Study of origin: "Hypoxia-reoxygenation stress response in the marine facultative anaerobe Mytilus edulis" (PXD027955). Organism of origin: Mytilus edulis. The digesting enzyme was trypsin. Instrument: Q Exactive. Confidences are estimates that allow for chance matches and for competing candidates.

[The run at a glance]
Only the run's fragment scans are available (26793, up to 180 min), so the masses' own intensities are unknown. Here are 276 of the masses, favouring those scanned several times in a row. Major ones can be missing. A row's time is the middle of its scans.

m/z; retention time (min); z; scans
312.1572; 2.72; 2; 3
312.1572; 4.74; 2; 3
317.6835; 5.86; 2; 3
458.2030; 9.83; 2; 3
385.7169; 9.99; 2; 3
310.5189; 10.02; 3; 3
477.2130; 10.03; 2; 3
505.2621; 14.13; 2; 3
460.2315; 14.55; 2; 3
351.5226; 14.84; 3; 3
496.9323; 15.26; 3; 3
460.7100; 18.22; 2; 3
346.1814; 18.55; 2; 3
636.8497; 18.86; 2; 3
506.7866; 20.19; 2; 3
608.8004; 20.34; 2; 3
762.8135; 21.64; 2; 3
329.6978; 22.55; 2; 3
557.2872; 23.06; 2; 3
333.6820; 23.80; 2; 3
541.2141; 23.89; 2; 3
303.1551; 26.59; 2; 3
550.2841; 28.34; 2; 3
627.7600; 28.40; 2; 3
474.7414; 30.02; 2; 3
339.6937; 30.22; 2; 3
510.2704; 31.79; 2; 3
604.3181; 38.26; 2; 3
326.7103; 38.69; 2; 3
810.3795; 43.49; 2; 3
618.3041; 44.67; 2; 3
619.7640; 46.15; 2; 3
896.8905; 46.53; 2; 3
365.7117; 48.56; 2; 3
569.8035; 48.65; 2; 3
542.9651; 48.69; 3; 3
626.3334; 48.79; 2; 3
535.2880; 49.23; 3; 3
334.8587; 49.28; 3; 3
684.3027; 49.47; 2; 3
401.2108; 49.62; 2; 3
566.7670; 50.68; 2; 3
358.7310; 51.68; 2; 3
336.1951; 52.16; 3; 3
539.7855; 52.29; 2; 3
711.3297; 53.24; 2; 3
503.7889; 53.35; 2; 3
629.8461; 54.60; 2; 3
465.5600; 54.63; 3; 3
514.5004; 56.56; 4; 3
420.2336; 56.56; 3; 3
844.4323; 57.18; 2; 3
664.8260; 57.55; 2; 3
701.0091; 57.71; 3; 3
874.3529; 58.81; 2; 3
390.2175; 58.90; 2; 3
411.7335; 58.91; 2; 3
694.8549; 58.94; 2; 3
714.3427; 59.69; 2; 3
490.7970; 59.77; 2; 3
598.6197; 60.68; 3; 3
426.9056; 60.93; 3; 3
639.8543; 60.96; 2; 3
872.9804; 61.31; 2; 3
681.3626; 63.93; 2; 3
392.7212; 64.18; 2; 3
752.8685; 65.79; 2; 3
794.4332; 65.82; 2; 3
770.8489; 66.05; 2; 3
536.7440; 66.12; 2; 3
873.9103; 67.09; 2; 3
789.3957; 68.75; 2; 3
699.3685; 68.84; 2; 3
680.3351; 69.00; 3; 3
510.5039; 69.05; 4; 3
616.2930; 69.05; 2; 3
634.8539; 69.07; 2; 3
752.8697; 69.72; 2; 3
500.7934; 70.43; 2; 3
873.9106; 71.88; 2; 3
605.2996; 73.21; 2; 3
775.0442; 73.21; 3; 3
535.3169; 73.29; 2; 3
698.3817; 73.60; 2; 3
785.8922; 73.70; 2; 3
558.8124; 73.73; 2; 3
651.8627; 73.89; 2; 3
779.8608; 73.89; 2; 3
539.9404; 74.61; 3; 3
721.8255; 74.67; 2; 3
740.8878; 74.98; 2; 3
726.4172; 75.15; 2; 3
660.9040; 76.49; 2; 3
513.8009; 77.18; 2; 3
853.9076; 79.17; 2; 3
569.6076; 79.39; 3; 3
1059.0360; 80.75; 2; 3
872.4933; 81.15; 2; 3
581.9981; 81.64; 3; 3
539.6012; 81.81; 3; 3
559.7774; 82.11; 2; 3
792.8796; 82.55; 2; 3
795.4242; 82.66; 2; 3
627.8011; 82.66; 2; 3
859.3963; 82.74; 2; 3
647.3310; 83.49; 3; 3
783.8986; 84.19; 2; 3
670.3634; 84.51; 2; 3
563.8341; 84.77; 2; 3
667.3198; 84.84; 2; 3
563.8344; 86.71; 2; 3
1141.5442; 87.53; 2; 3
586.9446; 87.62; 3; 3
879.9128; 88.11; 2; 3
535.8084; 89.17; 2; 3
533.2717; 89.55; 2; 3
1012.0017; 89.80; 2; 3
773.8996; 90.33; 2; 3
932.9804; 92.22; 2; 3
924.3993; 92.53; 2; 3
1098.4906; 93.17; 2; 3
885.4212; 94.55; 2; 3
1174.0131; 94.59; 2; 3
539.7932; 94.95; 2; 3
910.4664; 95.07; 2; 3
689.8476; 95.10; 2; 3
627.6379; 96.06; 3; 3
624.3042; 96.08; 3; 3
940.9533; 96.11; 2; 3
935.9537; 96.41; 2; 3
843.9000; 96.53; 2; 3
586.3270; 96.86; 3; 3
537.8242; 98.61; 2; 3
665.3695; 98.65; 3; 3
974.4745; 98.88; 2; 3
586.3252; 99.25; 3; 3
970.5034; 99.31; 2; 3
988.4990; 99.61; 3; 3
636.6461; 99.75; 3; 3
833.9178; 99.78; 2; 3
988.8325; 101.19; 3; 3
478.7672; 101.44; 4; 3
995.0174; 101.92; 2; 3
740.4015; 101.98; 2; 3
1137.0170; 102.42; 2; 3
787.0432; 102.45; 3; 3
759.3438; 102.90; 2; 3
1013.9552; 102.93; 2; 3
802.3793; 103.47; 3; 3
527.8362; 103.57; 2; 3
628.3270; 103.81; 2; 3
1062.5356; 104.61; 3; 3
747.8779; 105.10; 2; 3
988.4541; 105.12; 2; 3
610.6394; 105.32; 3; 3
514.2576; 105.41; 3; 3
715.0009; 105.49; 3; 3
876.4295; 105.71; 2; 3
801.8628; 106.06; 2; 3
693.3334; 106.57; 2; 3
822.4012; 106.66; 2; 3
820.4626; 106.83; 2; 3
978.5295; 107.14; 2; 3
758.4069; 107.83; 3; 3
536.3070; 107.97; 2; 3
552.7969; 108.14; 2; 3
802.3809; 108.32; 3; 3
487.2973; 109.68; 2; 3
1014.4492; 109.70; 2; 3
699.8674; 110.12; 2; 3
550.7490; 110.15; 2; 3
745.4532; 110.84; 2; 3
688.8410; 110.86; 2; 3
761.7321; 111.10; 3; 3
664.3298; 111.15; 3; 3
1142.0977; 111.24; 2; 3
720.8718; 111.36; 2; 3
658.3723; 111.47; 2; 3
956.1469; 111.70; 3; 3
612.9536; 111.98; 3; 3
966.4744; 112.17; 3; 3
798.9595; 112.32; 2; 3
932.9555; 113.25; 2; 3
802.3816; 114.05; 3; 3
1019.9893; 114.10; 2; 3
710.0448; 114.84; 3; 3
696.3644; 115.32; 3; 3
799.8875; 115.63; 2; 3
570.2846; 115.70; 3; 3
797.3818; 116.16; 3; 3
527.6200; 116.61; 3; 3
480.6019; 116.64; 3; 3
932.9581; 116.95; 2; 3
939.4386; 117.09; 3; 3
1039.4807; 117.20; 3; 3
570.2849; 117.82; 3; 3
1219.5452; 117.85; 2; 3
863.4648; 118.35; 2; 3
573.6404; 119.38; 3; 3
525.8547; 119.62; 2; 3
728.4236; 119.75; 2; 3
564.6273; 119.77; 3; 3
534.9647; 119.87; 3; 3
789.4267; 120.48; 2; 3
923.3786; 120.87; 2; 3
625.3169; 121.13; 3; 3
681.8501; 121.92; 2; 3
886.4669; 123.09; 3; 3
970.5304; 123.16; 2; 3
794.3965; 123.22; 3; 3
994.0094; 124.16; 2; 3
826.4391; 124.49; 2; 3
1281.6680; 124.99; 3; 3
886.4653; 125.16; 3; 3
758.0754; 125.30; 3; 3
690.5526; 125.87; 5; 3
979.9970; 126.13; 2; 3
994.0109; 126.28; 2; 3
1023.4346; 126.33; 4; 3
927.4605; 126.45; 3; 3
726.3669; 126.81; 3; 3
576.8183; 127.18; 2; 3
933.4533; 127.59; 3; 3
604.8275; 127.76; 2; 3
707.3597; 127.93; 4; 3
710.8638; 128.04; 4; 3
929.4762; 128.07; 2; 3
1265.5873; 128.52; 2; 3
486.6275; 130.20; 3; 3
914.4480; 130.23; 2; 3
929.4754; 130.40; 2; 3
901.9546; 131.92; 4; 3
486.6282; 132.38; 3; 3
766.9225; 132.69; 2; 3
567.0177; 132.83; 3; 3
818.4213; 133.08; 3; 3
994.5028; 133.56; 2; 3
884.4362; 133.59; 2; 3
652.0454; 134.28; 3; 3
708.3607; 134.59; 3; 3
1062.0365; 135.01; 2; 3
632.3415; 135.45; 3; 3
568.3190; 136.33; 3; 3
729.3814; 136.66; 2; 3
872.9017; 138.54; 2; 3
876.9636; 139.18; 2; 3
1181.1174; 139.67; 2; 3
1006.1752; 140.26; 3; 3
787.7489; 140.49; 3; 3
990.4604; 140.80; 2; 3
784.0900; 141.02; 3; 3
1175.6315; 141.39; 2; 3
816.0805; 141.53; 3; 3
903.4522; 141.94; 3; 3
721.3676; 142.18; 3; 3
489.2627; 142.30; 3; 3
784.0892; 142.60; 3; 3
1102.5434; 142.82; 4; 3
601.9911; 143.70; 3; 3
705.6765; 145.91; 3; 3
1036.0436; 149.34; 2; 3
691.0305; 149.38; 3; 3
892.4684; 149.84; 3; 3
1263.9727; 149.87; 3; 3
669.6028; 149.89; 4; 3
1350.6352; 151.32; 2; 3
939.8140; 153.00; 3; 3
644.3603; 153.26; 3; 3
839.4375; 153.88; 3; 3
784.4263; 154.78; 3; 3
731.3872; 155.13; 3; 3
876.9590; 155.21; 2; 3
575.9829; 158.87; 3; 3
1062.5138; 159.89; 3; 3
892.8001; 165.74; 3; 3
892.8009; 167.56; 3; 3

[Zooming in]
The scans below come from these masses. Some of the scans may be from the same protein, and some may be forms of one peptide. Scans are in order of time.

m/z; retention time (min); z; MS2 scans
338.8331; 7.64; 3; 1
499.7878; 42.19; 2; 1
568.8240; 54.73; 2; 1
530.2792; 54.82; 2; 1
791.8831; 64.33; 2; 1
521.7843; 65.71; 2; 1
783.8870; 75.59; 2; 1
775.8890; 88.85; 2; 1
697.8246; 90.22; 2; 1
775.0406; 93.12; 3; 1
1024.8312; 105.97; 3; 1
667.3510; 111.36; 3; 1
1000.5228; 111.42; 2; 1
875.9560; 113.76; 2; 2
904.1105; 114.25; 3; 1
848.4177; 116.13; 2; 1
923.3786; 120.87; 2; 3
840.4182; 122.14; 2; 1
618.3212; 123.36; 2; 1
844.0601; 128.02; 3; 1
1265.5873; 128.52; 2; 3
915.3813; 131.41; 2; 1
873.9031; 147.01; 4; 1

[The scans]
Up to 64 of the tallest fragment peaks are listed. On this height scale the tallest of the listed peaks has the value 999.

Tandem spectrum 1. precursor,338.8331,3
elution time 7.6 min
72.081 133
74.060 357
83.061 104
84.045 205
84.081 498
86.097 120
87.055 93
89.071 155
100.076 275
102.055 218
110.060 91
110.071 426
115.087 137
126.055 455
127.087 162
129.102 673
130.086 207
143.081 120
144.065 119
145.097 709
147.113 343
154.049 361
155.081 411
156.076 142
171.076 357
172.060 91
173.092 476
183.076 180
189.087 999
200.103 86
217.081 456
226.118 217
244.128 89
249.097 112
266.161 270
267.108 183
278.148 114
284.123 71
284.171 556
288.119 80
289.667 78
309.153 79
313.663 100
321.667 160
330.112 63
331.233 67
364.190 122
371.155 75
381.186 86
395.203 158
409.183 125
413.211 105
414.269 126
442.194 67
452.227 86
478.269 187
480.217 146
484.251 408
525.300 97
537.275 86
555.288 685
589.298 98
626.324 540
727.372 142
ID: SEATAAAEHK (confident)
Source protein: phosphoenolpyruvate carboxykinase (GTP) (MEDL_62346, A0A8S3VAP4)
Peak identities: y1(2+) = 74.060, E-H2O immonium = 84.045, K-NH3 immonium = 84.081, E immonium = 102.055, H immonium = 110.071, int AA-CO = 115.087, y1-H2O = 129.102, y1-NH3 = 130.086, int AA = 143.081, int AT-CO = 145.097, y1 = 147.113, int AT-H2O = 155.081, int AT = 173.092, a2 = 189.087, b2 = 217.081, int ATA-H2O = 226.118, int ATA = 244.128, int EH-H2O = 249.097, y2-H2O = 266.161, int EH = 267.108, y5(2+) = 278.148, y2 = 284.171, b3 = 288.119, y6(2+) = 313.663, y7(2+) = 364.190, b4-H2O = 371.155, y3-H2O = 395.203, int AAEH = 409.183, y3 = 413.211, b5-H2O = 442.194, y4 = 484.251, y5-H2O = 537.275, y5 = 555.288, y6 = 626.324, y7 = 727.372

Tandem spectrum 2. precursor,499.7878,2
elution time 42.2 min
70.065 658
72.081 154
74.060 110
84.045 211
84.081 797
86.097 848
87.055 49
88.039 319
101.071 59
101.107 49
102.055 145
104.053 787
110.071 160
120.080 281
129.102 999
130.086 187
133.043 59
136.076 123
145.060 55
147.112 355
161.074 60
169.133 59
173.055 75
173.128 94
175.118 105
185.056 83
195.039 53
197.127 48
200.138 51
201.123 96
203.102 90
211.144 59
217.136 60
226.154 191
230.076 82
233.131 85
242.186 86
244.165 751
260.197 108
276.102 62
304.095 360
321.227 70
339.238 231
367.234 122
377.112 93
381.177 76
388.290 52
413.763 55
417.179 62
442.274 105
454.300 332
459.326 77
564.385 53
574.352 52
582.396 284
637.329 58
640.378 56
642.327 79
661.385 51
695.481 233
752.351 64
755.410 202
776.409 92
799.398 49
ID: DGMIKPLPK (confident)
Source protein: phosphoenolpyruvate carboxykinase (GTP) (MEDL_62346, A0A8S3VAP4)
Peak identities: P immonium = 70.065, K-NH3 immonium = 84.081, L/I immonium = 86.097, a1 = 88.039, K immonium = 101.107, M immonium = 104.053, y1-H2O = 129.102, y1-NH3 = 130.086, a2 = 145.060, y1 = 147.112, b2 = 173.055, int PL = 211.144, y2-H2O = 226.154, int IK = 242.186, y2 = 244.165, a3 = 276.102, b3 = 304.095, y3-H2O = 339.238, y7(2+) = 413.763, b4 = 417.179, y8(2+) = 442.274, y4 = 454.300, y5 = 582.396, b6 = 642.327, y6 = 695.481, b7 = 755.410
Another precursor seems to contribute: DNM(ox)ITEDSDAKLK, 3+, precursor 499.24. Ions: b2 = 230.076, y2 = 260.197, b3 = 377.112, y3 = 388.290, y4 = 459.326, y5 = 574.352, y6 = 661.385, y7 = 776.409

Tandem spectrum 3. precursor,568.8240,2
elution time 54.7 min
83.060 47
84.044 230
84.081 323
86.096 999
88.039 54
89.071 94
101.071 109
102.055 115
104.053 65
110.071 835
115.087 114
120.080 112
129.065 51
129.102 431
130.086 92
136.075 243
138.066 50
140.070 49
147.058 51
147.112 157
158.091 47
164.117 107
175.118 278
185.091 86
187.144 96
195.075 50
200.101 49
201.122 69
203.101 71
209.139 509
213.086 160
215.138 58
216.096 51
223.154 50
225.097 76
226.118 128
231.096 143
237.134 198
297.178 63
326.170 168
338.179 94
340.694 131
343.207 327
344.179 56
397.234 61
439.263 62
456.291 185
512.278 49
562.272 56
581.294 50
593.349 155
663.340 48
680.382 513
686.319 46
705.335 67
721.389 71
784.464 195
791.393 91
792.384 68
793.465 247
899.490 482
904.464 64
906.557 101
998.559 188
ID: ETIISHIPAR (confident)
Source protein: phosphoenolpyruvate carboxykinase (GTP) (MEDL_62346, A0A8S3VAP4)
Peak identities: E-H2O immonium = 84.044, L/I immonium = 86.096, a1 = 102.055, H immonium = 110.071, y1-NH3 = 158.091, y1 = 175.118, int TI-CO = 187.144, int IS = 201.122, a2 = 203.101, b2-H2O = 213.086, int TI = 215.138, int SH = 225.097, b2 = 231.096, y5(2+) = 297.178, b3-H2O = 326.170, int ISH = 338.179, y6(2+) = 340.694, y3 = 343.207, b3 = 344.179, y7(2+) = 397.234, y4 = 456.291, y5 = 593.349, b6-H2O = 663.340, y6 = 680.382, y7 = 793.465

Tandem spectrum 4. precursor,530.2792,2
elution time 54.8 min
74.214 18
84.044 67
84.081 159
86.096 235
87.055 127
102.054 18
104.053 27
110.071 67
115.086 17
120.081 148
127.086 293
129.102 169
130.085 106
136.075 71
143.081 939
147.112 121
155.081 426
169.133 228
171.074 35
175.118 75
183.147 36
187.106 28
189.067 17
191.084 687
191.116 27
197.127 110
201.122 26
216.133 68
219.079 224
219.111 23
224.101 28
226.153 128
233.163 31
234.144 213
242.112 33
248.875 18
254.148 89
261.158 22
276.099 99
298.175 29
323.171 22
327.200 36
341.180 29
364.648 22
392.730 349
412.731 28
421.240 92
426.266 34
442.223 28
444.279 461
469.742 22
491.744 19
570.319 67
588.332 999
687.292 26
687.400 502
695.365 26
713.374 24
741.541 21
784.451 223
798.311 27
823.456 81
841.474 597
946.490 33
ID: SMGPVGSPLSK (confident)
Source protein: phosphoenolpyruvate carboxykinase (GTP) (MEDL_62346, A0A8S3VAP4)
Peak identities: K-NH3 immonium = 84.081, L/I immonium = 86.096, M immonium = 104.053, int GP-CO = 127.086, y1-H2O = 129.102, y1-NH3 = 130.085, y1 = 147.112, int GP = 155.081, int PV-CO = 169.133, int MG = 189.067, a2 = 191.084, int PV = 197.127, int LS = 201.122, y2-H2O = 216.133, b2 = 219.079, int GSP-H2O = 224.101, y2 = 234.144, int GSP = 242.112, int GPV = 254.148, b3 = 276.099, int SPL = 298.175, int PVGS = 341.180, y8(2+) = 392.730, y9-NH3(2+) = 412.731, y9(2+) = 421.240, y4-H2O = 426.266, y4 = 444.279, y6-H2O = 570.319, y6 = 588.332, y7 = 687.400, y8 = 784.451, y9-H2O = 823.456, y9 = 841.474

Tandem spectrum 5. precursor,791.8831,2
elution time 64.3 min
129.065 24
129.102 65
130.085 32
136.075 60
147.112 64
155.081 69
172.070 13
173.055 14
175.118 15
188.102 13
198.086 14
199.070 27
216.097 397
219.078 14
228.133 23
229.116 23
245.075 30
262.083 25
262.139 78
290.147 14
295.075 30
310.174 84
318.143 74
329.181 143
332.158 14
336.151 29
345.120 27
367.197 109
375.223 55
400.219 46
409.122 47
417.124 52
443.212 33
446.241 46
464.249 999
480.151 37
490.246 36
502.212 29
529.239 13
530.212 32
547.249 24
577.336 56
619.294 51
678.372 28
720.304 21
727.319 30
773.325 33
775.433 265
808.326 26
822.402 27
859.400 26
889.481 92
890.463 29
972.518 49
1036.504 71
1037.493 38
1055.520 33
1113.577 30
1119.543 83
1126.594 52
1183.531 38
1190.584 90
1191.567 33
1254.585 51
ID: TNLAM(ox)M(ox)NPTLPGYK (confident)
Source protein: phosphoenolpyruvate carboxykinase (GTP) (MEDL_62346, A0A8S3VAP4)
Peak identities: y1-H2O = 129.102, y1-NH3 = 130.085, Y immonium = 136.075, y1 = 147.112, int PG = 155.081, a2 = 188.102, b2-H2O = 198.086, b2-NH3 = 199.070, b2 = 216.097, int AM(ox) = 219.078, int NL = 228.133, int M(ox)N = 262.083, int M(ox)M(ox) = 295.075, y2 = 310.174, int PGY = 318.143, b3 = 329.181, y3 = 367.197, b4 = 400.219, int M(ox)M(ox)N = 409.122, y4-H2O = 446.241, y4 = 464.249, b5-H2O = 529.239, b5 = 547.249, y5 = 577.336, y6 = 678.372, y7 = 775.433, b7 = 808.326, y8 = 889.481, y9-CH4SO = 972.518, y9 = 1036.504, b10-CH4SO = 1055.520, y10-CH4SO = 1119.543, y10 = 1183.531, y11-CH4SO = 1190.584, y11 = 1254.585

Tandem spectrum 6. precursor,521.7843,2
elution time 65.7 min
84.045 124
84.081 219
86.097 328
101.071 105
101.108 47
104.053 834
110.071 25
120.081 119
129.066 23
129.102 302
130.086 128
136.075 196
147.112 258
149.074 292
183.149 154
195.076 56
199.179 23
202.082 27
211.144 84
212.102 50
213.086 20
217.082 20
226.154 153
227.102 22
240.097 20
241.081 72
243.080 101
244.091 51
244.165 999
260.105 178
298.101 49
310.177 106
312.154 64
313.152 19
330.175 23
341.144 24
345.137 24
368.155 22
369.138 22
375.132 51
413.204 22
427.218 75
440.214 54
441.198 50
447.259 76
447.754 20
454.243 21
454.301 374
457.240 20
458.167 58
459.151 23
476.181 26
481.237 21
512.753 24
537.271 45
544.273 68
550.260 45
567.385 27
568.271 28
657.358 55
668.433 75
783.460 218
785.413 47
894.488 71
ID: MQDTIPIPK (confident)
Source protein: phosphoenolpyruvate carboxykinase (GTP) (MEDL_62346, A0A8S3VAP4)
Peak identities: Q-NH3 immonium = 84.045, K-NH3 immonium = 84.081, L/I immonium = 86.097, Q immonium = 101.071, K immonium = 101.108, M immonium = 104.053, y1-H2O = 129.102, y1-NH3 = 130.086, y1 = 147.112, int IP-CO = 183.149, int IP = 211.144, int DT = 217.082, y2-H2O = 226.154, b2-NH3 = 243.080, int QD = 244.091, y2 = 244.165, b2 = 260.105, int QDT = 345.137, b3 = 375.132, int DTIP = 427.218, y8-H2O(2+) = 447.259, y4 = 454.301, b4-H2O = 458.167, b4-NH3 = 459.151, b4 = 476.181, y5 = 567.385, y6 = 668.433, y7 = 783.460, y8-NH3 = 894.488

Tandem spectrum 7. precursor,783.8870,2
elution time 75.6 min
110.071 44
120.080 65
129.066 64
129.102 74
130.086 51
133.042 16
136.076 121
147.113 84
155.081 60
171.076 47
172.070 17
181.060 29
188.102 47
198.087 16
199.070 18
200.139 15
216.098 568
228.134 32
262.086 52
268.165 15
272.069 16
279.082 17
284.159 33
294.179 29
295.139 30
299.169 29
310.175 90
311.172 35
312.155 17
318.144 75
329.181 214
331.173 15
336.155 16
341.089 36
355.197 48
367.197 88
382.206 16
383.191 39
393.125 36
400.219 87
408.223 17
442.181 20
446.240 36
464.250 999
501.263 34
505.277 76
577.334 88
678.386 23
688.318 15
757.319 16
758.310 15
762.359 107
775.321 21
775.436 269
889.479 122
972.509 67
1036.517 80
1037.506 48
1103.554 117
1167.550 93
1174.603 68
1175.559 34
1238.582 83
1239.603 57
Compared with scan 5, the neutral mass is about 15.99 Da lighter. Shared peaks include that scan's y2, y3, y4, y5, y6, y7, y8 and y9. Shifted by that mass: scan 5's y10 to 1167.550, y11 to 1238.582.
ID: TNLAMM(ox)NPTLPGYK (confident)
Source protein: phosphoenolpyruvate carboxykinase (GTP) (MEDL_62346, A0A8S3VAP4)
Peak identities: y1-H2O = 129.102, y1-NH3 = 130.086, Y immonium = 136.076, y1 = 147.113, int PG = 155.081, a2 = 188.102, b2-H2O = 198.087, b2-NH3 = 199.070, int NL-CO = 200.139, b2 = 216.098, int NL = 228.134, int M(ox)N = 262.086, int LPG = 268.165, int MM(ox) = 279.082, int NLA = 299.169, y2 = 310.175, b3-H2O = 311.172, b3-NH3 = 312.155, int PGY = 318.144, b3 = 329.181, y3 = 367.197, b4-H2O = 382.206, b4-NH3 = 383.191, int MM(ox)N = 393.125, b4 = 400.219, y4-H2O = 446.240, y4 = 464.250, y5 = 577.334, y6 = 678.386, y7 = 775.436, y8 = 889.479, y9-CH4SO = 972.509, y9 = 1036.517, y10-CH4SO = 1103.554, y10 = 1167.550, y11 = 1238.582

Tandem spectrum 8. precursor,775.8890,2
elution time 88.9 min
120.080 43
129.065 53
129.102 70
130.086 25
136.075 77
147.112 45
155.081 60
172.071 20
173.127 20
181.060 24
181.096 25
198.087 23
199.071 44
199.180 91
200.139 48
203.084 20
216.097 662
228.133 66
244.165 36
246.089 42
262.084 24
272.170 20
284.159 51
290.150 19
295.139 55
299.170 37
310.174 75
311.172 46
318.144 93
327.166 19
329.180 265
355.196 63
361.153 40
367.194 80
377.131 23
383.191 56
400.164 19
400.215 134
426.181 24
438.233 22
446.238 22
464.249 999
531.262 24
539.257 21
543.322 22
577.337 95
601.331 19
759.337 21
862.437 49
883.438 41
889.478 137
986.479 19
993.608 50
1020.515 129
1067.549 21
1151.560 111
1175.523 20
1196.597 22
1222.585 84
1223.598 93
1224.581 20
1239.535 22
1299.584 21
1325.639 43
Relative to scan 7, the neutral mass is about 16.00 Da lighter. The peaks in common include scan 7's b3, b4, y1, y2, y3, y4, y5 and y8. Moved by the same mass: that scan's y9 to 1020.515, y10 to 1151.560, y11 to 1222.585.
ID: TNLAMMNPTLPGYK (confident)
Source protein: phosphoenolpyruvate carboxykinase (GTP) (MEDL_62346, A0A8S3VAP4)
Peak identities: y1-H2O = 129.102, y1-NH3 = 130.086, Y immonium = 136.075, y1 = 147.112, int PG = 155.081, b2-H2O = 198.087, b2-NH3 = 199.071, int NL-CO = 200.139, int AM = 203.084, b2 = 216.097, int NL = 228.133, int MN = 246.089, int NLA = 299.170, y2 = 310.174, b3-H2O = 311.172, int PGY = 318.144, b3 = 329.180, y3 = 367.194, int MMN = 377.131, b4-NH3 = 383.191, b4 = 400.215, y4-H2O = 446.238, y4 = 464.249, b5 = 531.262, y5 = 577.337, y8 = 889.478, y9 = 1020.515, y10 = 1151.560, y11 = 1222.585, b12-H2O = 1223.598, b12-NH3 = 1224.581

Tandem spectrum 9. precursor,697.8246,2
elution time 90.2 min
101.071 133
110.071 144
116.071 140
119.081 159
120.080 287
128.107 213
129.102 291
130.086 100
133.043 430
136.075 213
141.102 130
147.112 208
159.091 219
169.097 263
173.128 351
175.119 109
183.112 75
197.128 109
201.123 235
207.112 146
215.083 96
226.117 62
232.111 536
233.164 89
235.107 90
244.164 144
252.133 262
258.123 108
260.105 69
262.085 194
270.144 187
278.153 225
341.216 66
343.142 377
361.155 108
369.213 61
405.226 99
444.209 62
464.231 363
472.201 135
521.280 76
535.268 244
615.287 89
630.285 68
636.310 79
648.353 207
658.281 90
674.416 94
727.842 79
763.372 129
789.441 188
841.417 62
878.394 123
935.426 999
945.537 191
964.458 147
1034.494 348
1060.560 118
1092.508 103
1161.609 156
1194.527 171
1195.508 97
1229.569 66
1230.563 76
ID: VTC(cam)VGDDIAWMK (confident)
Source protein: phosphoenolpyruvate carboxykinase (GTP) (MEDL_62346, A0A8S3VAP4)
Peak identities: y1-H2O = 129.102, y1-NH3 = 130.086, C(cam) immonium = 133.043, y1 = 147.112, W immonium = 159.091, a2 = 173.128, b2-H2O = 183.112, b2 = 201.123, y2 = 278.153, b3-H2O = 343.142, b3 = 361.155, y3 = 464.231, y4 = 535.268, y5 = 648.353, y6 = 763.372, y8 = 935.426, y9 = 1034.494, y10 = 1194.527

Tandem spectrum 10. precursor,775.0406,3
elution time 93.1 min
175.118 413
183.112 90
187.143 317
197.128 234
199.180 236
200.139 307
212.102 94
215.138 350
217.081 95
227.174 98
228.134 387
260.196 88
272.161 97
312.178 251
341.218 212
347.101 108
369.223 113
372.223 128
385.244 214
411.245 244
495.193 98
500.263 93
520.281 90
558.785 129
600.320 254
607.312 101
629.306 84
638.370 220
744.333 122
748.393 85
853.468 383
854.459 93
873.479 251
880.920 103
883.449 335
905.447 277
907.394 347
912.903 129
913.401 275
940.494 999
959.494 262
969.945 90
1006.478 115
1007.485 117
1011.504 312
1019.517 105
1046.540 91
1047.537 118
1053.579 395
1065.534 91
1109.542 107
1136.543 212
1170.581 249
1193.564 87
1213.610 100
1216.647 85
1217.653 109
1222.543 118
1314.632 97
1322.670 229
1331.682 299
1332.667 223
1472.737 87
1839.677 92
ID: ITLGIC(cam)EGM(ox)DYLSSQQVVHR via the M+1 peak (possible)
Source protein: CSK (MEDL_34443, A0A8S3SHB1), if the peptide is right
Peak identities: y1 = 175.118, a2 = 187.143, b2-H2O = 197.128, b2 = 215.138, int TLG = 272.161, y2 = 312.178, int C(cam)EG = 347.101, b4 = 385.244, y3 = 411.245, y5 = 638.370, y7 = 853.468, y15(2+) = 912.903, y15(2+)+i = 913.401, y8 = 940.494, y9 = 1053.579, y10 = 1216.647, y10+i = 1217.653, y11-NH3 = 1314.632, y11 = 1331.682

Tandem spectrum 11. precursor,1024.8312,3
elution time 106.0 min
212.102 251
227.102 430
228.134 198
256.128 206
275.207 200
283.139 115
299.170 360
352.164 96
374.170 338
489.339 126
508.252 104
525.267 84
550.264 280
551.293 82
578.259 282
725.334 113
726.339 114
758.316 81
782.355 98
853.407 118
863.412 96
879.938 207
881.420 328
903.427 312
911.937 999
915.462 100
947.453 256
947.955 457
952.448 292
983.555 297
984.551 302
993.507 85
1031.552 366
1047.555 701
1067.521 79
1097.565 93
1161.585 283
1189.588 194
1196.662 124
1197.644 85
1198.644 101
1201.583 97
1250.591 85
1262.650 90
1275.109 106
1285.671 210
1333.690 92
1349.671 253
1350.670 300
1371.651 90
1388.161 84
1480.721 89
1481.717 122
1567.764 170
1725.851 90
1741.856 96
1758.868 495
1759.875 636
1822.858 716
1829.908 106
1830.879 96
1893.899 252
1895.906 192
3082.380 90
ID: AINPEFGFFGVAPGTSMSTNPNAM(ox)ETIKK (probable)
Source protein: phosphoenolpyruvate carboxykinase (GTP) (MEDL_62346, A0A8S3VAP4)
Peak identities: int GVA = 228.134, int PGT = 256.128, y2 = 275.207, int PNA = 283.139, b3 = 299.170, int FGF = 352.164, int PEF = 374.170, y4 = 489.339, b5 = 525.267, int PEFGF = 578.259, y16(2+) = 863.412, y17-CH4SO(2+) = 879.938, y17-NH3(2+) = 903.427, y17(2+) = 911.937, y18-CH4SO(2+) = 915.462, y18(2+) = 947.453, y18(2+)+i = 947.955, y9-CH4SO = 983.555, y9-CH4SO+i = 984.551, y9 = 1047.555, y10 = 1161.585, y11-CH4SO = 1198.644, y11 = 1262.650, y12-CH4SO = 1285.671, y12 = 1349.671, y12+i = 1350.670, y13 = 1480.721, y13+i = 1481.717, y14 = 1567.764, y17-CH4SO = 1758.868, y17-CH4SO+i = 1759.875, y17 = 1822.858, y18-CH4SO = 1829.908, y18 = 1893.899

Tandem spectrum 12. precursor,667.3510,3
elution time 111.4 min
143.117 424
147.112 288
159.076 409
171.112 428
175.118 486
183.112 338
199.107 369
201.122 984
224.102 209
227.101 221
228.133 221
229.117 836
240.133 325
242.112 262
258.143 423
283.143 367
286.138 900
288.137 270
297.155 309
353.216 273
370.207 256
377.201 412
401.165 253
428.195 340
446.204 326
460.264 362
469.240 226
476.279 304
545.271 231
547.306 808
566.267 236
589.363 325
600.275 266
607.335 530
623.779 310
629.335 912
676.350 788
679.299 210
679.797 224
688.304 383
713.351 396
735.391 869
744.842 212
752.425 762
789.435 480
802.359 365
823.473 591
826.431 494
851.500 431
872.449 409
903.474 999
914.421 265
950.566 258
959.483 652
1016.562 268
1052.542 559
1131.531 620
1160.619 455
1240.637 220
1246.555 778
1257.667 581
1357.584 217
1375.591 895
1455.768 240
ID: SAVGMVPTPGSINLEGLTEK (confident)
Source protein: phosphoenolpyruvate carboxykinase (GTP) (MEDL_62346, A0A8S3VAP4)
Peak identities: y1 = 147.112, b2 = 159.076, int PGS-H2O = 224.102, int AVG = 228.133, b3-H2O = 240.133, int PGS = 242.112, b3 = 258.143, int VGM = 288.137, b4-H2O = 297.155, y3 = 377.201, b5-H2O = 428.195, b5 = 446.204, int PGSIN = 469.240, b6 = 545.271, y5 = 547.306, y12(2+) = 629.335, y6 = 676.350, y7 = 789.435, y8 = 903.474, y9 = 1016.562, y11 = 1160.619, y12-NH3 = 1240.637, y12 = 1257.667, y14 = 1455.768

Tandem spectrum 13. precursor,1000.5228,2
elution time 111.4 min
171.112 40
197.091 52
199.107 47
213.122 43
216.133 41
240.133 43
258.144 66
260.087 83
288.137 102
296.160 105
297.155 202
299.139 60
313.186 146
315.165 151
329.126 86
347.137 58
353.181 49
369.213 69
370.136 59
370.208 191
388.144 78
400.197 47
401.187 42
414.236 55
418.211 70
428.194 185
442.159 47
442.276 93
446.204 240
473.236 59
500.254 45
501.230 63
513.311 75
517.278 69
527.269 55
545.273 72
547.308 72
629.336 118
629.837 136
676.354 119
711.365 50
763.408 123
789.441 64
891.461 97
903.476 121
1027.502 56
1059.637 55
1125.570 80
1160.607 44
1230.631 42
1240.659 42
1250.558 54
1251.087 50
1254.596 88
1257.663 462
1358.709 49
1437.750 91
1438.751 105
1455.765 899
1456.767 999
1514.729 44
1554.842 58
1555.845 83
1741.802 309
The same neutral mass as scan 12, in a different charge state and at about the same time. The peaks in common include scan 12's y5, y6, y7, y8, y11, y12, y12(2+) and y14.
ID: SAVGMVPTPGSINLEGLTEK (confident)
Source protein: phosphoenolpyruvate carboxykinase (GTP) (MEDL_62346, A0A8S3VAP4)
Peak identities: int AV = 171.112, int PT = 199.107, b3-H2O = 240.133, b3 = 258.144, int VGM = 288.137, int PTP = 296.160, b4-H2O = 297.155, b4 = 315.165, int PTPG = 353.181, a5 = 418.211, b5-H2O = 428.194, b5 = 446.204, a6 = 517.278, b6-H2O = 527.269, b6 = 545.273, y5 = 547.308, y12(2+) = 629.336, y12(2+)+i = 629.837, y6 = 676.354, y7 = 789.441, y8 = 903.476, y11 = 1160.607, y12 = 1257.663, y13 = 1358.709, y14-H2O = 1437.750, y14-NH3 = 1438.751, y14 = 1455.765, y14+i = 1456.767, y15 = 1554.842, y15+i = 1555.845

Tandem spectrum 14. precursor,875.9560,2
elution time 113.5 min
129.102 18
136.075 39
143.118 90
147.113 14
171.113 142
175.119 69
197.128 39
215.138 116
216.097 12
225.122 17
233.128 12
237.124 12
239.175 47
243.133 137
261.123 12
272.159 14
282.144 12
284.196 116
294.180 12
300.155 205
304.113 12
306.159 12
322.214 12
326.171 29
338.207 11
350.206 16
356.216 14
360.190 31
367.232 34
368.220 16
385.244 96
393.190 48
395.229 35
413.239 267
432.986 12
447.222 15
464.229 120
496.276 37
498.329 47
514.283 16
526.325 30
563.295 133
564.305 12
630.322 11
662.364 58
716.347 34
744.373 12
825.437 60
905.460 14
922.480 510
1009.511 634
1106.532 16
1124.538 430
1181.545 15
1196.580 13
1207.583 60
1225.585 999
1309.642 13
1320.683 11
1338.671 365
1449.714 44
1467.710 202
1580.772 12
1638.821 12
ID: IGIEITDSPYVVASMR (confident)
Source protein: phosphoenolpyruvate carboxykinase (GTP) (MEDL_62346, A0A8S3VAP4)
Peak identities: Y immonium = 136.075, a2 = 143.118, b2 = 171.113, y1 = 175.119, int IT-H2O = 197.128, int IT = 215.138, int IE-H2O = 225.122, int PY-CO = 233.128, int IE = 243.133, int PY = 261.123, int GIE-H2O = 282.144, b3 = 284.196, int GIE = 300.155, int TDS = 304.113, y2 = 306.159, int IEI-H2O = 338.207, int IEI = 356.216, int PYV = 360.190, a4 = 385.244, y3 = 393.190, b4-H2O = 395.229, b4 = 413.239, int SPYV = 447.222, y4 = 464.229, a5 = 498.329, b5 = 526.325, y5 = 563.295, y6 = 662.364, y8-NH3 = 905.460, y8 = 922.480, y9 = 1009.511, y10-H2O = 1106.532, y10 = 1124.538, y11-H2O = 1207.583, y11 = 1225.585, y12 = 1338.671, y13 = 1467.710

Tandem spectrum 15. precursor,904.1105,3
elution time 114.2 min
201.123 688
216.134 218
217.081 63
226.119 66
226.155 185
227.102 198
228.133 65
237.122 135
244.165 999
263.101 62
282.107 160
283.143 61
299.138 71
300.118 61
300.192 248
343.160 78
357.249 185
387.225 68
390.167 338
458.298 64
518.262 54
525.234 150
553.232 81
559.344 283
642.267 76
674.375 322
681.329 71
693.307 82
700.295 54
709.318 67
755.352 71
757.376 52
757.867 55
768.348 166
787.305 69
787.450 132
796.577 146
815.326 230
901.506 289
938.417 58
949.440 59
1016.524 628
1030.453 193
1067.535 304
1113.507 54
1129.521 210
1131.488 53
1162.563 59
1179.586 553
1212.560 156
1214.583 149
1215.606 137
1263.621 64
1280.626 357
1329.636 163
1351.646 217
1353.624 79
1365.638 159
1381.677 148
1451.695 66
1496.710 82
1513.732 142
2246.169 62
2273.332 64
ID: SLVSKPEYYFDTTYDNLDTTLPK (confident)
Source protein: CSK (MEDL_34443, A0A8S3SHB1)
Peak identities: b2 = 201.123, int SK = 216.134, int DT = 217.081, y2-H2O = 226.155, int PE = 227.102, int NL = 228.133, y2 = 244.165, int FD = 263.101, b3 = 300.192, int DNL = 343.160, y3 = 357.249, b4 = 387.225, int PEY = 390.167, y4 = 458.298, int KPEY = 518.262, int PEYY = 553.232, y5 = 559.344, y6 = 674.375, int PEYYF = 700.295, y7 = 787.450, int PEYYFD = 815.326, y8 = 901.506, y9 = 1016.524, b9 = 1067.535, y19(2+) = 1162.563, y10 = 1179.586, y11-NH3 = 1263.621, y11 = 1280.626, b11 = 1329.636, y12 = 1381.677, y13 = 1496.710, b13-H2O = 1513.732

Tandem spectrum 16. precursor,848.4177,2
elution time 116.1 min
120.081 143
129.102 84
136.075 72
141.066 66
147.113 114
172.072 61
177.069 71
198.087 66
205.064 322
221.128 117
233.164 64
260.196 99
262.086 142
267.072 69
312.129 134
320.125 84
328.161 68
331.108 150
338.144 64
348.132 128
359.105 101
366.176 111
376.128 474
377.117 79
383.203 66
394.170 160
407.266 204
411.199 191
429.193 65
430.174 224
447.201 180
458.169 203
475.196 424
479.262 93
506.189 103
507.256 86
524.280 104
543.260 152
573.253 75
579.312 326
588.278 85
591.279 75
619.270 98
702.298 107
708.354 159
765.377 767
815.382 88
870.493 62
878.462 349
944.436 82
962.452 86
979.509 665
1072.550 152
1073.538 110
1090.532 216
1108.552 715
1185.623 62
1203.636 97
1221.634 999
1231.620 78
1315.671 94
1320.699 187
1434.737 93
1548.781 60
ID: M(ox)GGNVLETLGEGDFIK (confident)
Source protein: phosphoenolpyruvate carboxykinase (GTP) (MEDL_62346, A0A8S3VAP4)
Peak identities: F immonium = 120.081, y1-H2O = 129.102, b2-CH4SO = 141.066, y1 = 147.113, int GN = 172.072, a2 = 177.069, b3-CH4SO = 198.087, b2 = 205.064, y2 = 260.196, b3 = 262.086, b4-CH4SO = 312.129, int GDF = 320.125, int GGNV = 328.161, a4 = 348.132, b4-NH3 = 359.105, b4 = 376.128, y3 = 407.266, b5-CH4SO = 411.199, a5 = 447.201, b5-NH3 = 458.169, b5 = 475.196, b6-CH4SO = 524.280, y5 = 579.312, b6 = 588.278, y6 = 708.354, y7 = 765.377, y8 = 878.462, y9 = 979.509, y10-H2O = 1090.532, y10 = 1108.552, y11 = 1221.634, y12 = 1320.699, y13 = 1434.737, y15 = 1548.781

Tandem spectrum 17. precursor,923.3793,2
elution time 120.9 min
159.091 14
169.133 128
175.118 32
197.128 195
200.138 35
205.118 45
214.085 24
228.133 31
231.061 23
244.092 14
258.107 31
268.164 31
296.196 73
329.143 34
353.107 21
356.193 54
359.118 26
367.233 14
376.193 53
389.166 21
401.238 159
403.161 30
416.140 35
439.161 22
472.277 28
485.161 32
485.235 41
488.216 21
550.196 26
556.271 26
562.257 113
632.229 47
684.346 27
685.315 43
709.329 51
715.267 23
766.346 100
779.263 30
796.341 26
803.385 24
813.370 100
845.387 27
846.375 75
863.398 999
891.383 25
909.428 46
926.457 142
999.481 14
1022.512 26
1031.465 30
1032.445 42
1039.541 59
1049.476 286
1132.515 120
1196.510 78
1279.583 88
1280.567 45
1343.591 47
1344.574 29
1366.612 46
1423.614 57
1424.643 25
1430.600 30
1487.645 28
ID: DDQGSFM(ox)WPGFGENSR (confident)
Source protein: phosphoenolpyruvate carboxykinase (GTP) (MEDL_62346, A0A8S3VAP4)
Peak identities: W immonium = 159.091, y1 = 175.118, b2 = 231.061, int DQ = 244.092, b3 = 359.118, y3 = 376.193, b4 = 416.140, int GSFM(ox) = 439.161, b5-H2O = 485.161, int PGFGE = 488.216, y5 = 562.257, b6-H2O = 632.229, y6 = 709.329, y7 = 766.346, b7-H2O = 779.263, y8-H2O = 845.387, y8-NH3 = 846.375, y8 = 863.398, precursor-CH4SO(2+) = 891.383, y9-H2O = 1031.465, y9-NH3 = 1032.445, y9 = 1049.476, y10-CH4SO = 1132.515, y10 = 1196.510, y11-CH4SO = 1279.583, y11 = 1343.591, y12-CH4SO = 1366.612, y12 = 1430.600, y13 = 1487.645

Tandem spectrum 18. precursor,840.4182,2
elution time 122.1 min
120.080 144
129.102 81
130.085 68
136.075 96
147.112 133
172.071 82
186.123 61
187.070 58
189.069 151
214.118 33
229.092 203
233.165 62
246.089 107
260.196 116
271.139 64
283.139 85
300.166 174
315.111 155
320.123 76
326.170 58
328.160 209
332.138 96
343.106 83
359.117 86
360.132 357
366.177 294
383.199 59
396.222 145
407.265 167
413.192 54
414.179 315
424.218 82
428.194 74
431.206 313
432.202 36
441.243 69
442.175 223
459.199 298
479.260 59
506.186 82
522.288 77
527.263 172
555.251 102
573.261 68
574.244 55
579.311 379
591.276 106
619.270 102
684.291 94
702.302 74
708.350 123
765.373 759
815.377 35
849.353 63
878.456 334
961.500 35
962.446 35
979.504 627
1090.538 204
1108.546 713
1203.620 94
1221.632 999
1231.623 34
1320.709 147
Relative to scan 16, the neutral mass is about 16.00 Da lighter. Shared peaks include that scan's y5, y6, y7, y8, y9, y10, y11 and y12. Moved by the same mass: scan 16's b2 to 189.069, b3 to 246.089, b4 to 360.132, b5 to 459.199.
ID: MGGNVLETLGEGDFIK (confident)
Source protein: phosphoenolpyruvate carboxykinase (GTP) (MEDL_62346, A0A8S3VAP4)
Peak identities: F immonium = 120.080, y1-H2O = 129.102, y1-NH3 = 130.085, y1 = 147.112, int GN = 172.071, int NV-CO = 186.123, int GE = 187.070, b2 = 189.069, int NV = 214.118, int GGN = 229.092, b3 = 246.089, y2 = 260.196, int GNV = 271.139, int GDF = 320.123, int GGNV = 328.160, a4 = 332.138, b4-NH3 = 343.106, int GEGD = 359.117, b4 = 360.132, y3 = 407.265, a5 = 431.206, b5-NH3 = 442.175, b5 = 459.199, y4 = 522.288, b6-NH3 = 555.251, y5 = 579.311, y6 = 708.350, y7 = 765.373, y8 = 878.456, y9-H2O = 961.500, y9 = 979.504, y10-H2O = 1090.538, y10 = 1108.546, y11-H2O = 1203.620, y11 = 1221.632, y12 = 1320.709

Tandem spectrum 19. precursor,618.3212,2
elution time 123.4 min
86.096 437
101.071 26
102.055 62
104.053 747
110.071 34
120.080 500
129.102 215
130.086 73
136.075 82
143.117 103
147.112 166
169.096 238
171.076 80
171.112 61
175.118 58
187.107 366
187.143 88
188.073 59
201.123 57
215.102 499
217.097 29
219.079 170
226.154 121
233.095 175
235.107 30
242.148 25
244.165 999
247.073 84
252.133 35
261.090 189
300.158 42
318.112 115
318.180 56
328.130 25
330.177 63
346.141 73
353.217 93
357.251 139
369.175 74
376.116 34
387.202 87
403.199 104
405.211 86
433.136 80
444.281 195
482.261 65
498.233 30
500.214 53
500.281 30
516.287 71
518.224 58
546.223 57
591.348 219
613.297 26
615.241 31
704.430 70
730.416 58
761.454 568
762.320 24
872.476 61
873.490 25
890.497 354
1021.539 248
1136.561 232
ID: VDMEGLFSLPK (confident)
Source protein: phosphoenolpyruvate carboxykinase (GTP) (MEDL_62346, A0A8S3VAP4)
Peak identities: L/I immonium = 86.096, E immonium = 102.055, M immonium = 104.053, F immonium = 120.080, y1-H2O = 129.102, y1-NH3 = 130.086, int GL-CO = 143.117, y1 = 147.112, int GL = 171.112, a2 = 187.107, int SL = 201.123, b2 = 215.102, int FS-H2O = 217.097, int DM-CO = 219.079, y2-H2O = 226.154, int ME-CO = 233.095, int FS = 235.107, y2 = 244.165, int DM = 247.073, int ME = 261.090, int MEG = 318.112, int GLF = 318.180, b3-H2O = 328.130, b3 = 346.141, y3 = 357.251, int DME = 376.116, int GLFS = 405.211, int DMEG = 433.136, y4 = 444.281, y5 = 591.348, y6 = 704.430, y7 = 761.454, y8-H2O = 872.476, y8 = 890.497, y9 = 1021.539, y10 = 1136.561

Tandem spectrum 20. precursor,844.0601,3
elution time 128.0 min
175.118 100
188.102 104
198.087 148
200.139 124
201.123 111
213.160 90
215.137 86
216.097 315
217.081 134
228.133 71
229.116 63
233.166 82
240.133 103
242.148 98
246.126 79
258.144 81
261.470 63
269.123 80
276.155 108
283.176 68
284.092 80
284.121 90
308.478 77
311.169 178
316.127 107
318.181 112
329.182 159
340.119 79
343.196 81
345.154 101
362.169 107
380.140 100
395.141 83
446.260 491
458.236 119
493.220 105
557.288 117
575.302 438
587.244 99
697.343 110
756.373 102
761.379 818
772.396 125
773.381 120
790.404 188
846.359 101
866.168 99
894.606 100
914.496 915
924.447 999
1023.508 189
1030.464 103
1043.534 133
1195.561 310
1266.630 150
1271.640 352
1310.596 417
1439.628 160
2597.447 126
ID: NTIFTNVAETEDGDVYWEGLEK (confident)
Source protein: phosphoenolpyruvate carboxykinase (GTP) (MEDL_62346, A0A8S3VAP4)
Peak identities: a2 = 188.102, b2-H2O = 198.087, int TI = 215.137, b2 = 216.097, y2-H2O = 258.144, y2 = 276.155, b3-H2O = 311.169, int WE = 316.127, b3 = 329.182, y4 = 446.260, b4-H2O = 458.236, y5-H2O = 557.288, y5 = 575.302, y6 = 761.379, b7-H2O = 772.396, b7-NH3 = 773.381, b7 = 790.404, y7 = 924.447, y8 = 1023.508, y10 = 1195.561, y11 = 1310.596, y12 = 1439.628

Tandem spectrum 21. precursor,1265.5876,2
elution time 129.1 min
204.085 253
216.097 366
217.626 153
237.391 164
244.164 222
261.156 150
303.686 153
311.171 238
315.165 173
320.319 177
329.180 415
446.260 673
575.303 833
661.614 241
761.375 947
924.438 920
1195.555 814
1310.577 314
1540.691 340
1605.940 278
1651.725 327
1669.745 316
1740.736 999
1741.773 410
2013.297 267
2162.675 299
The same neutral mass as scan 20, in a different charge state. Recurring here: scan 20's b2, b3, y4, y5, y6, y7, y10 and y11.
ID: NTIFTNVAETEDGDVYWEGLEK (confident)
Source protein: phosphoenolpyruvate carboxykinase (GTP) (MEDL_62346, A0A8S3VAP4)
Peak identities: b2 = 216.097, int IF = 261.156, b3-H2O = 311.171, int TNV = 315.165, b3 = 329.180, y4 = 446.260, y5 = 575.303, y6 = 761.375, y7 = 924.438, y10 = 1195.555, y11 = 1310.577, y13 = 1540.691, y14-H2O = 1651.725, y14 = 1669.745, y15 = 1740.736

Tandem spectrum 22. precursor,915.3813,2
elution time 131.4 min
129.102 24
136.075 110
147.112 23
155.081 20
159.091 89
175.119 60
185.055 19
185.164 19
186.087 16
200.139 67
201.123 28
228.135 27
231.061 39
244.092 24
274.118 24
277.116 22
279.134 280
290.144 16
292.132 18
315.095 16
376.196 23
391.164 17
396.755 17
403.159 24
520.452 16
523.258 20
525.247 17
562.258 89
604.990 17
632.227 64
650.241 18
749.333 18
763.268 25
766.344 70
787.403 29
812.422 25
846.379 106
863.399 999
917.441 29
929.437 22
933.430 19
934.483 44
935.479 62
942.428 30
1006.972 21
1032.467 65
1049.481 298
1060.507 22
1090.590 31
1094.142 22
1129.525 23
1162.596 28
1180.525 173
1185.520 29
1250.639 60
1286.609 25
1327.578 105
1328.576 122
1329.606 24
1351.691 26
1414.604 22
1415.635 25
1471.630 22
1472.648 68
Relative to scan 17, the neutral mass is about 16.00 Da lighter. Shared peaks include that scan's b2, y1, y3, y5, y7, y8 and y9. Shifted by that mass: scan 17's y10 to 1180.525, y11 to 1327.578, y12 to 1414.604, y13 to 1471.630.
ID: DDQGSFMWPGFGENSR (confident)
Source protein: phosphoenolpyruvate carboxykinase (GTP) (MEDL_62346, A0A8S3VAP4)
Peak identities: int PG = 155.081, W immonium = 159.091, y1 = 175.119, int QG = 186.087, b2 = 231.061, int DQ = 244.092, y3 = 376.196, y9(2+) = 525.247, y5 = 562.258, b6-H2O = 632.227, b6 = 650.241, y7-NH3 = 749.333, b7-H2O = 763.268, y7 = 766.344, y8-NH3 = 846.379, y8 = 863.399, y9-NH3 = 1032.467, y9 = 1049.481, y10 = 1180.525, y11 = 1327.578, y11+i = 1328.576, y12 = 1414.604, y13 = 1471.630

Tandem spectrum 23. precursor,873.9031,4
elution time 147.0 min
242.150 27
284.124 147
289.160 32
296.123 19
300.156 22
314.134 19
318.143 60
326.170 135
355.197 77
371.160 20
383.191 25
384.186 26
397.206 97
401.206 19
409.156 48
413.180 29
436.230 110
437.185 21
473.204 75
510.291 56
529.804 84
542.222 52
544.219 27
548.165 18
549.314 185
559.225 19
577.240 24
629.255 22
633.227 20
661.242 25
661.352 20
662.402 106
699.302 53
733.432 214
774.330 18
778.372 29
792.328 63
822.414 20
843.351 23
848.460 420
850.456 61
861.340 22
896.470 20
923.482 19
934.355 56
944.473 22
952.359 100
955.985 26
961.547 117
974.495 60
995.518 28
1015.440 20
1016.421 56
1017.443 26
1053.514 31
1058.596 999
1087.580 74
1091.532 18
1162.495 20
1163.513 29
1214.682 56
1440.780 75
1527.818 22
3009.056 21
ID: FC(cam)TPASQC(cam)PIM(ox)DPEWESPEGVPIDAIIFGGR (confident)
Source protein: phosphoenolpyruvate carboxykinase (GTP) (MEDL_62346, A0A8S3VAP4)
Peak identities: int PEG = 284.124, y3 = 289.160, int ESP-H2O = 296.123, int IDA = 300.156, int ESP = 314.134, int PID = 326.170, int PEGV = 383.191, int PASQ = 384.186, int PIDA = 397.206, b3 = 409.156, int PEW = 413.180, y4 = 436.230, int PIM(ox)D = 473.204, int PIDAI = 510.291, y10(2+) = 529.804, int PEWE = 542.222, int PASQC(cam) = 544.219, y5 = 549.314, b5-H2O = 559.225, b5 = 577.240, int PEWES = 629.255, y6 = 662.402, int PIM(ox)DPE = 699.302, y7 = 733.432, b7-H2O = 774.330, b7 = 792.328, y8 = 848.460, b8-H2O = 934.355, b8 = 952.359, y9 = 961.547, y10 = 1058.596, b10 = 1162.495, y12 = 1214.682, y14 = 1440.780, y15 = 1527.818

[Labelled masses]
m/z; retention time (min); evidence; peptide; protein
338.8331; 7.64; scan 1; SEATAAAEHK; phosphoenolpyruvate carboxykinase (GTP) (A0A8S3VAP4)
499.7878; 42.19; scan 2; DGMIKPLPK; phosphoenolpyruvate carboxykinase (GTP) (A0A8S3VAP4)
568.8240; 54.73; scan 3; ETIISHIPAR; phosphoenolpyruvate carboxykinase (GTP) (A0A8S3VAP4)
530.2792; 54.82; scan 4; SMGPVGSPLSK; phosphoenolpyruvate carboxykinase (GTP) (A0A8S3VAP4)
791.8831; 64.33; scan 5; TNLAM(ox)M(ox)NPTLPGYK; phosphoenolpyruvate carboxykinase (GTP) (A0A8S3VAP4)
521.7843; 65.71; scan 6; MQDTIPIPK; phosphoenolpyruvate carboxykinase (GTP) (A0A8S3VAP4)
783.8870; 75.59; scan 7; TNLAMM(ox)NPTLPGYK; phosphoenolpyruvate carboxykinase (GTP) (A0A8S3VAP4)
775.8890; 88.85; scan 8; TNLAMMNPTLPGYK; phosphoenolpyruvate carboxykinase (GTP) (A0A8S3VAP4)
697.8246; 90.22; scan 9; VTC(cam)VGDDIAWMK; phosphoenolpyruvate carboxykinase (GTP) (A0A8S3VAP4)
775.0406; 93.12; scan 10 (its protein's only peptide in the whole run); ITLGIC(cam)EGM(ox)DYLSSQQVVHR via the M+1 peak (uncertain); CSK (A0A8S3SHB1), if the peptide is right (rests on one peptide)
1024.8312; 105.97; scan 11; AINPEFGFFGVAPGTSMSTNPNAM(ox)ETIKK; phosphoenolpyruvate carboxykinase (GTP) (A0A8S3VAP4)
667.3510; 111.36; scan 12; SAVGMVPTPGSINLEGLTEK; phosphoenolpyruvate carboxykinase (GTP) (A0A8S3VAP4)
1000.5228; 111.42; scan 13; SAVGMVPTPGSINLEGLTEK; phosphoenolpyruvate carboxykinase (GTP) (A0A8S3VAP4)
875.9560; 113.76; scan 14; IGIEITDSPYVVASMR; phosphoenolpyruvate carboxykinase (GTP) (A0A8S3VAP4)
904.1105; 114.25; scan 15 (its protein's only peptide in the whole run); SLVSKPEYYFDTTYDNLDTTLPK; CSK (A0A8S3SHB1) (rests on one peptide)
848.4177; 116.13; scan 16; M(ox)GGNVLETLGEGDFIK; phosphoenolpyruvate carboxykinase (GTP) (A0A8S3VAP4)
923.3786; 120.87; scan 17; DDQGSFM(ox)WPGFGENSR; phosphoenolpyruvate carboxykinase (GTP) (A0A8S3VAP4)
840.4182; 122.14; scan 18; MGGNVLETLGEGDFIK; phosphoenolpyruvate carboxykinase (GTP) (A0A8S3VAP4)
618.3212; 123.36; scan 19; VDMEGLFSLPK; phosphoenolpyruvate carboxykinase (GTP) (A0A8S3VAP4)
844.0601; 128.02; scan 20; NTIFTNVAETEDGDVYWEGLEK; phosphoenolpyruvate carboxykinase (GTP) (A0A8S3VAP4)
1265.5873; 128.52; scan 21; NTIFTNVAETEDGDVYWEGLEK; phosphoenolpyruvate carboxykinase (GTP) (A0A8S3VAP4)
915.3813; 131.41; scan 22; DDQGSFMWPGFGENSR; phosphoenolpyruvate carboxykinase (GTP) (A0A8S3VAP4)
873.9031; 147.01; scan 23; FC(cam)TPASQC(cam)PIM(ox)DPEWESPEGVPIDAIIFGGR; phosphoenolpyruvate carboxykinase (GTP) (A0A8S3VAP4)

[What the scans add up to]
- Scans 1, 2, 3, 4, 5, 6, 7, 8, 9, 11, 12, 13, 14, 16, 17, 18, 19, 20, 21, 22 and 23: 15 peptides of phosphoenolpyruvate carboxykinase (GTP) (MEDL_62346, A0A8S3VAP4). These scans cover residues 96-104, 132-140, 179-205, 210-225, 250-259, 325-350, 359-409, 441-471, 497-506, 555-570 and 588-618 of its 659 residues.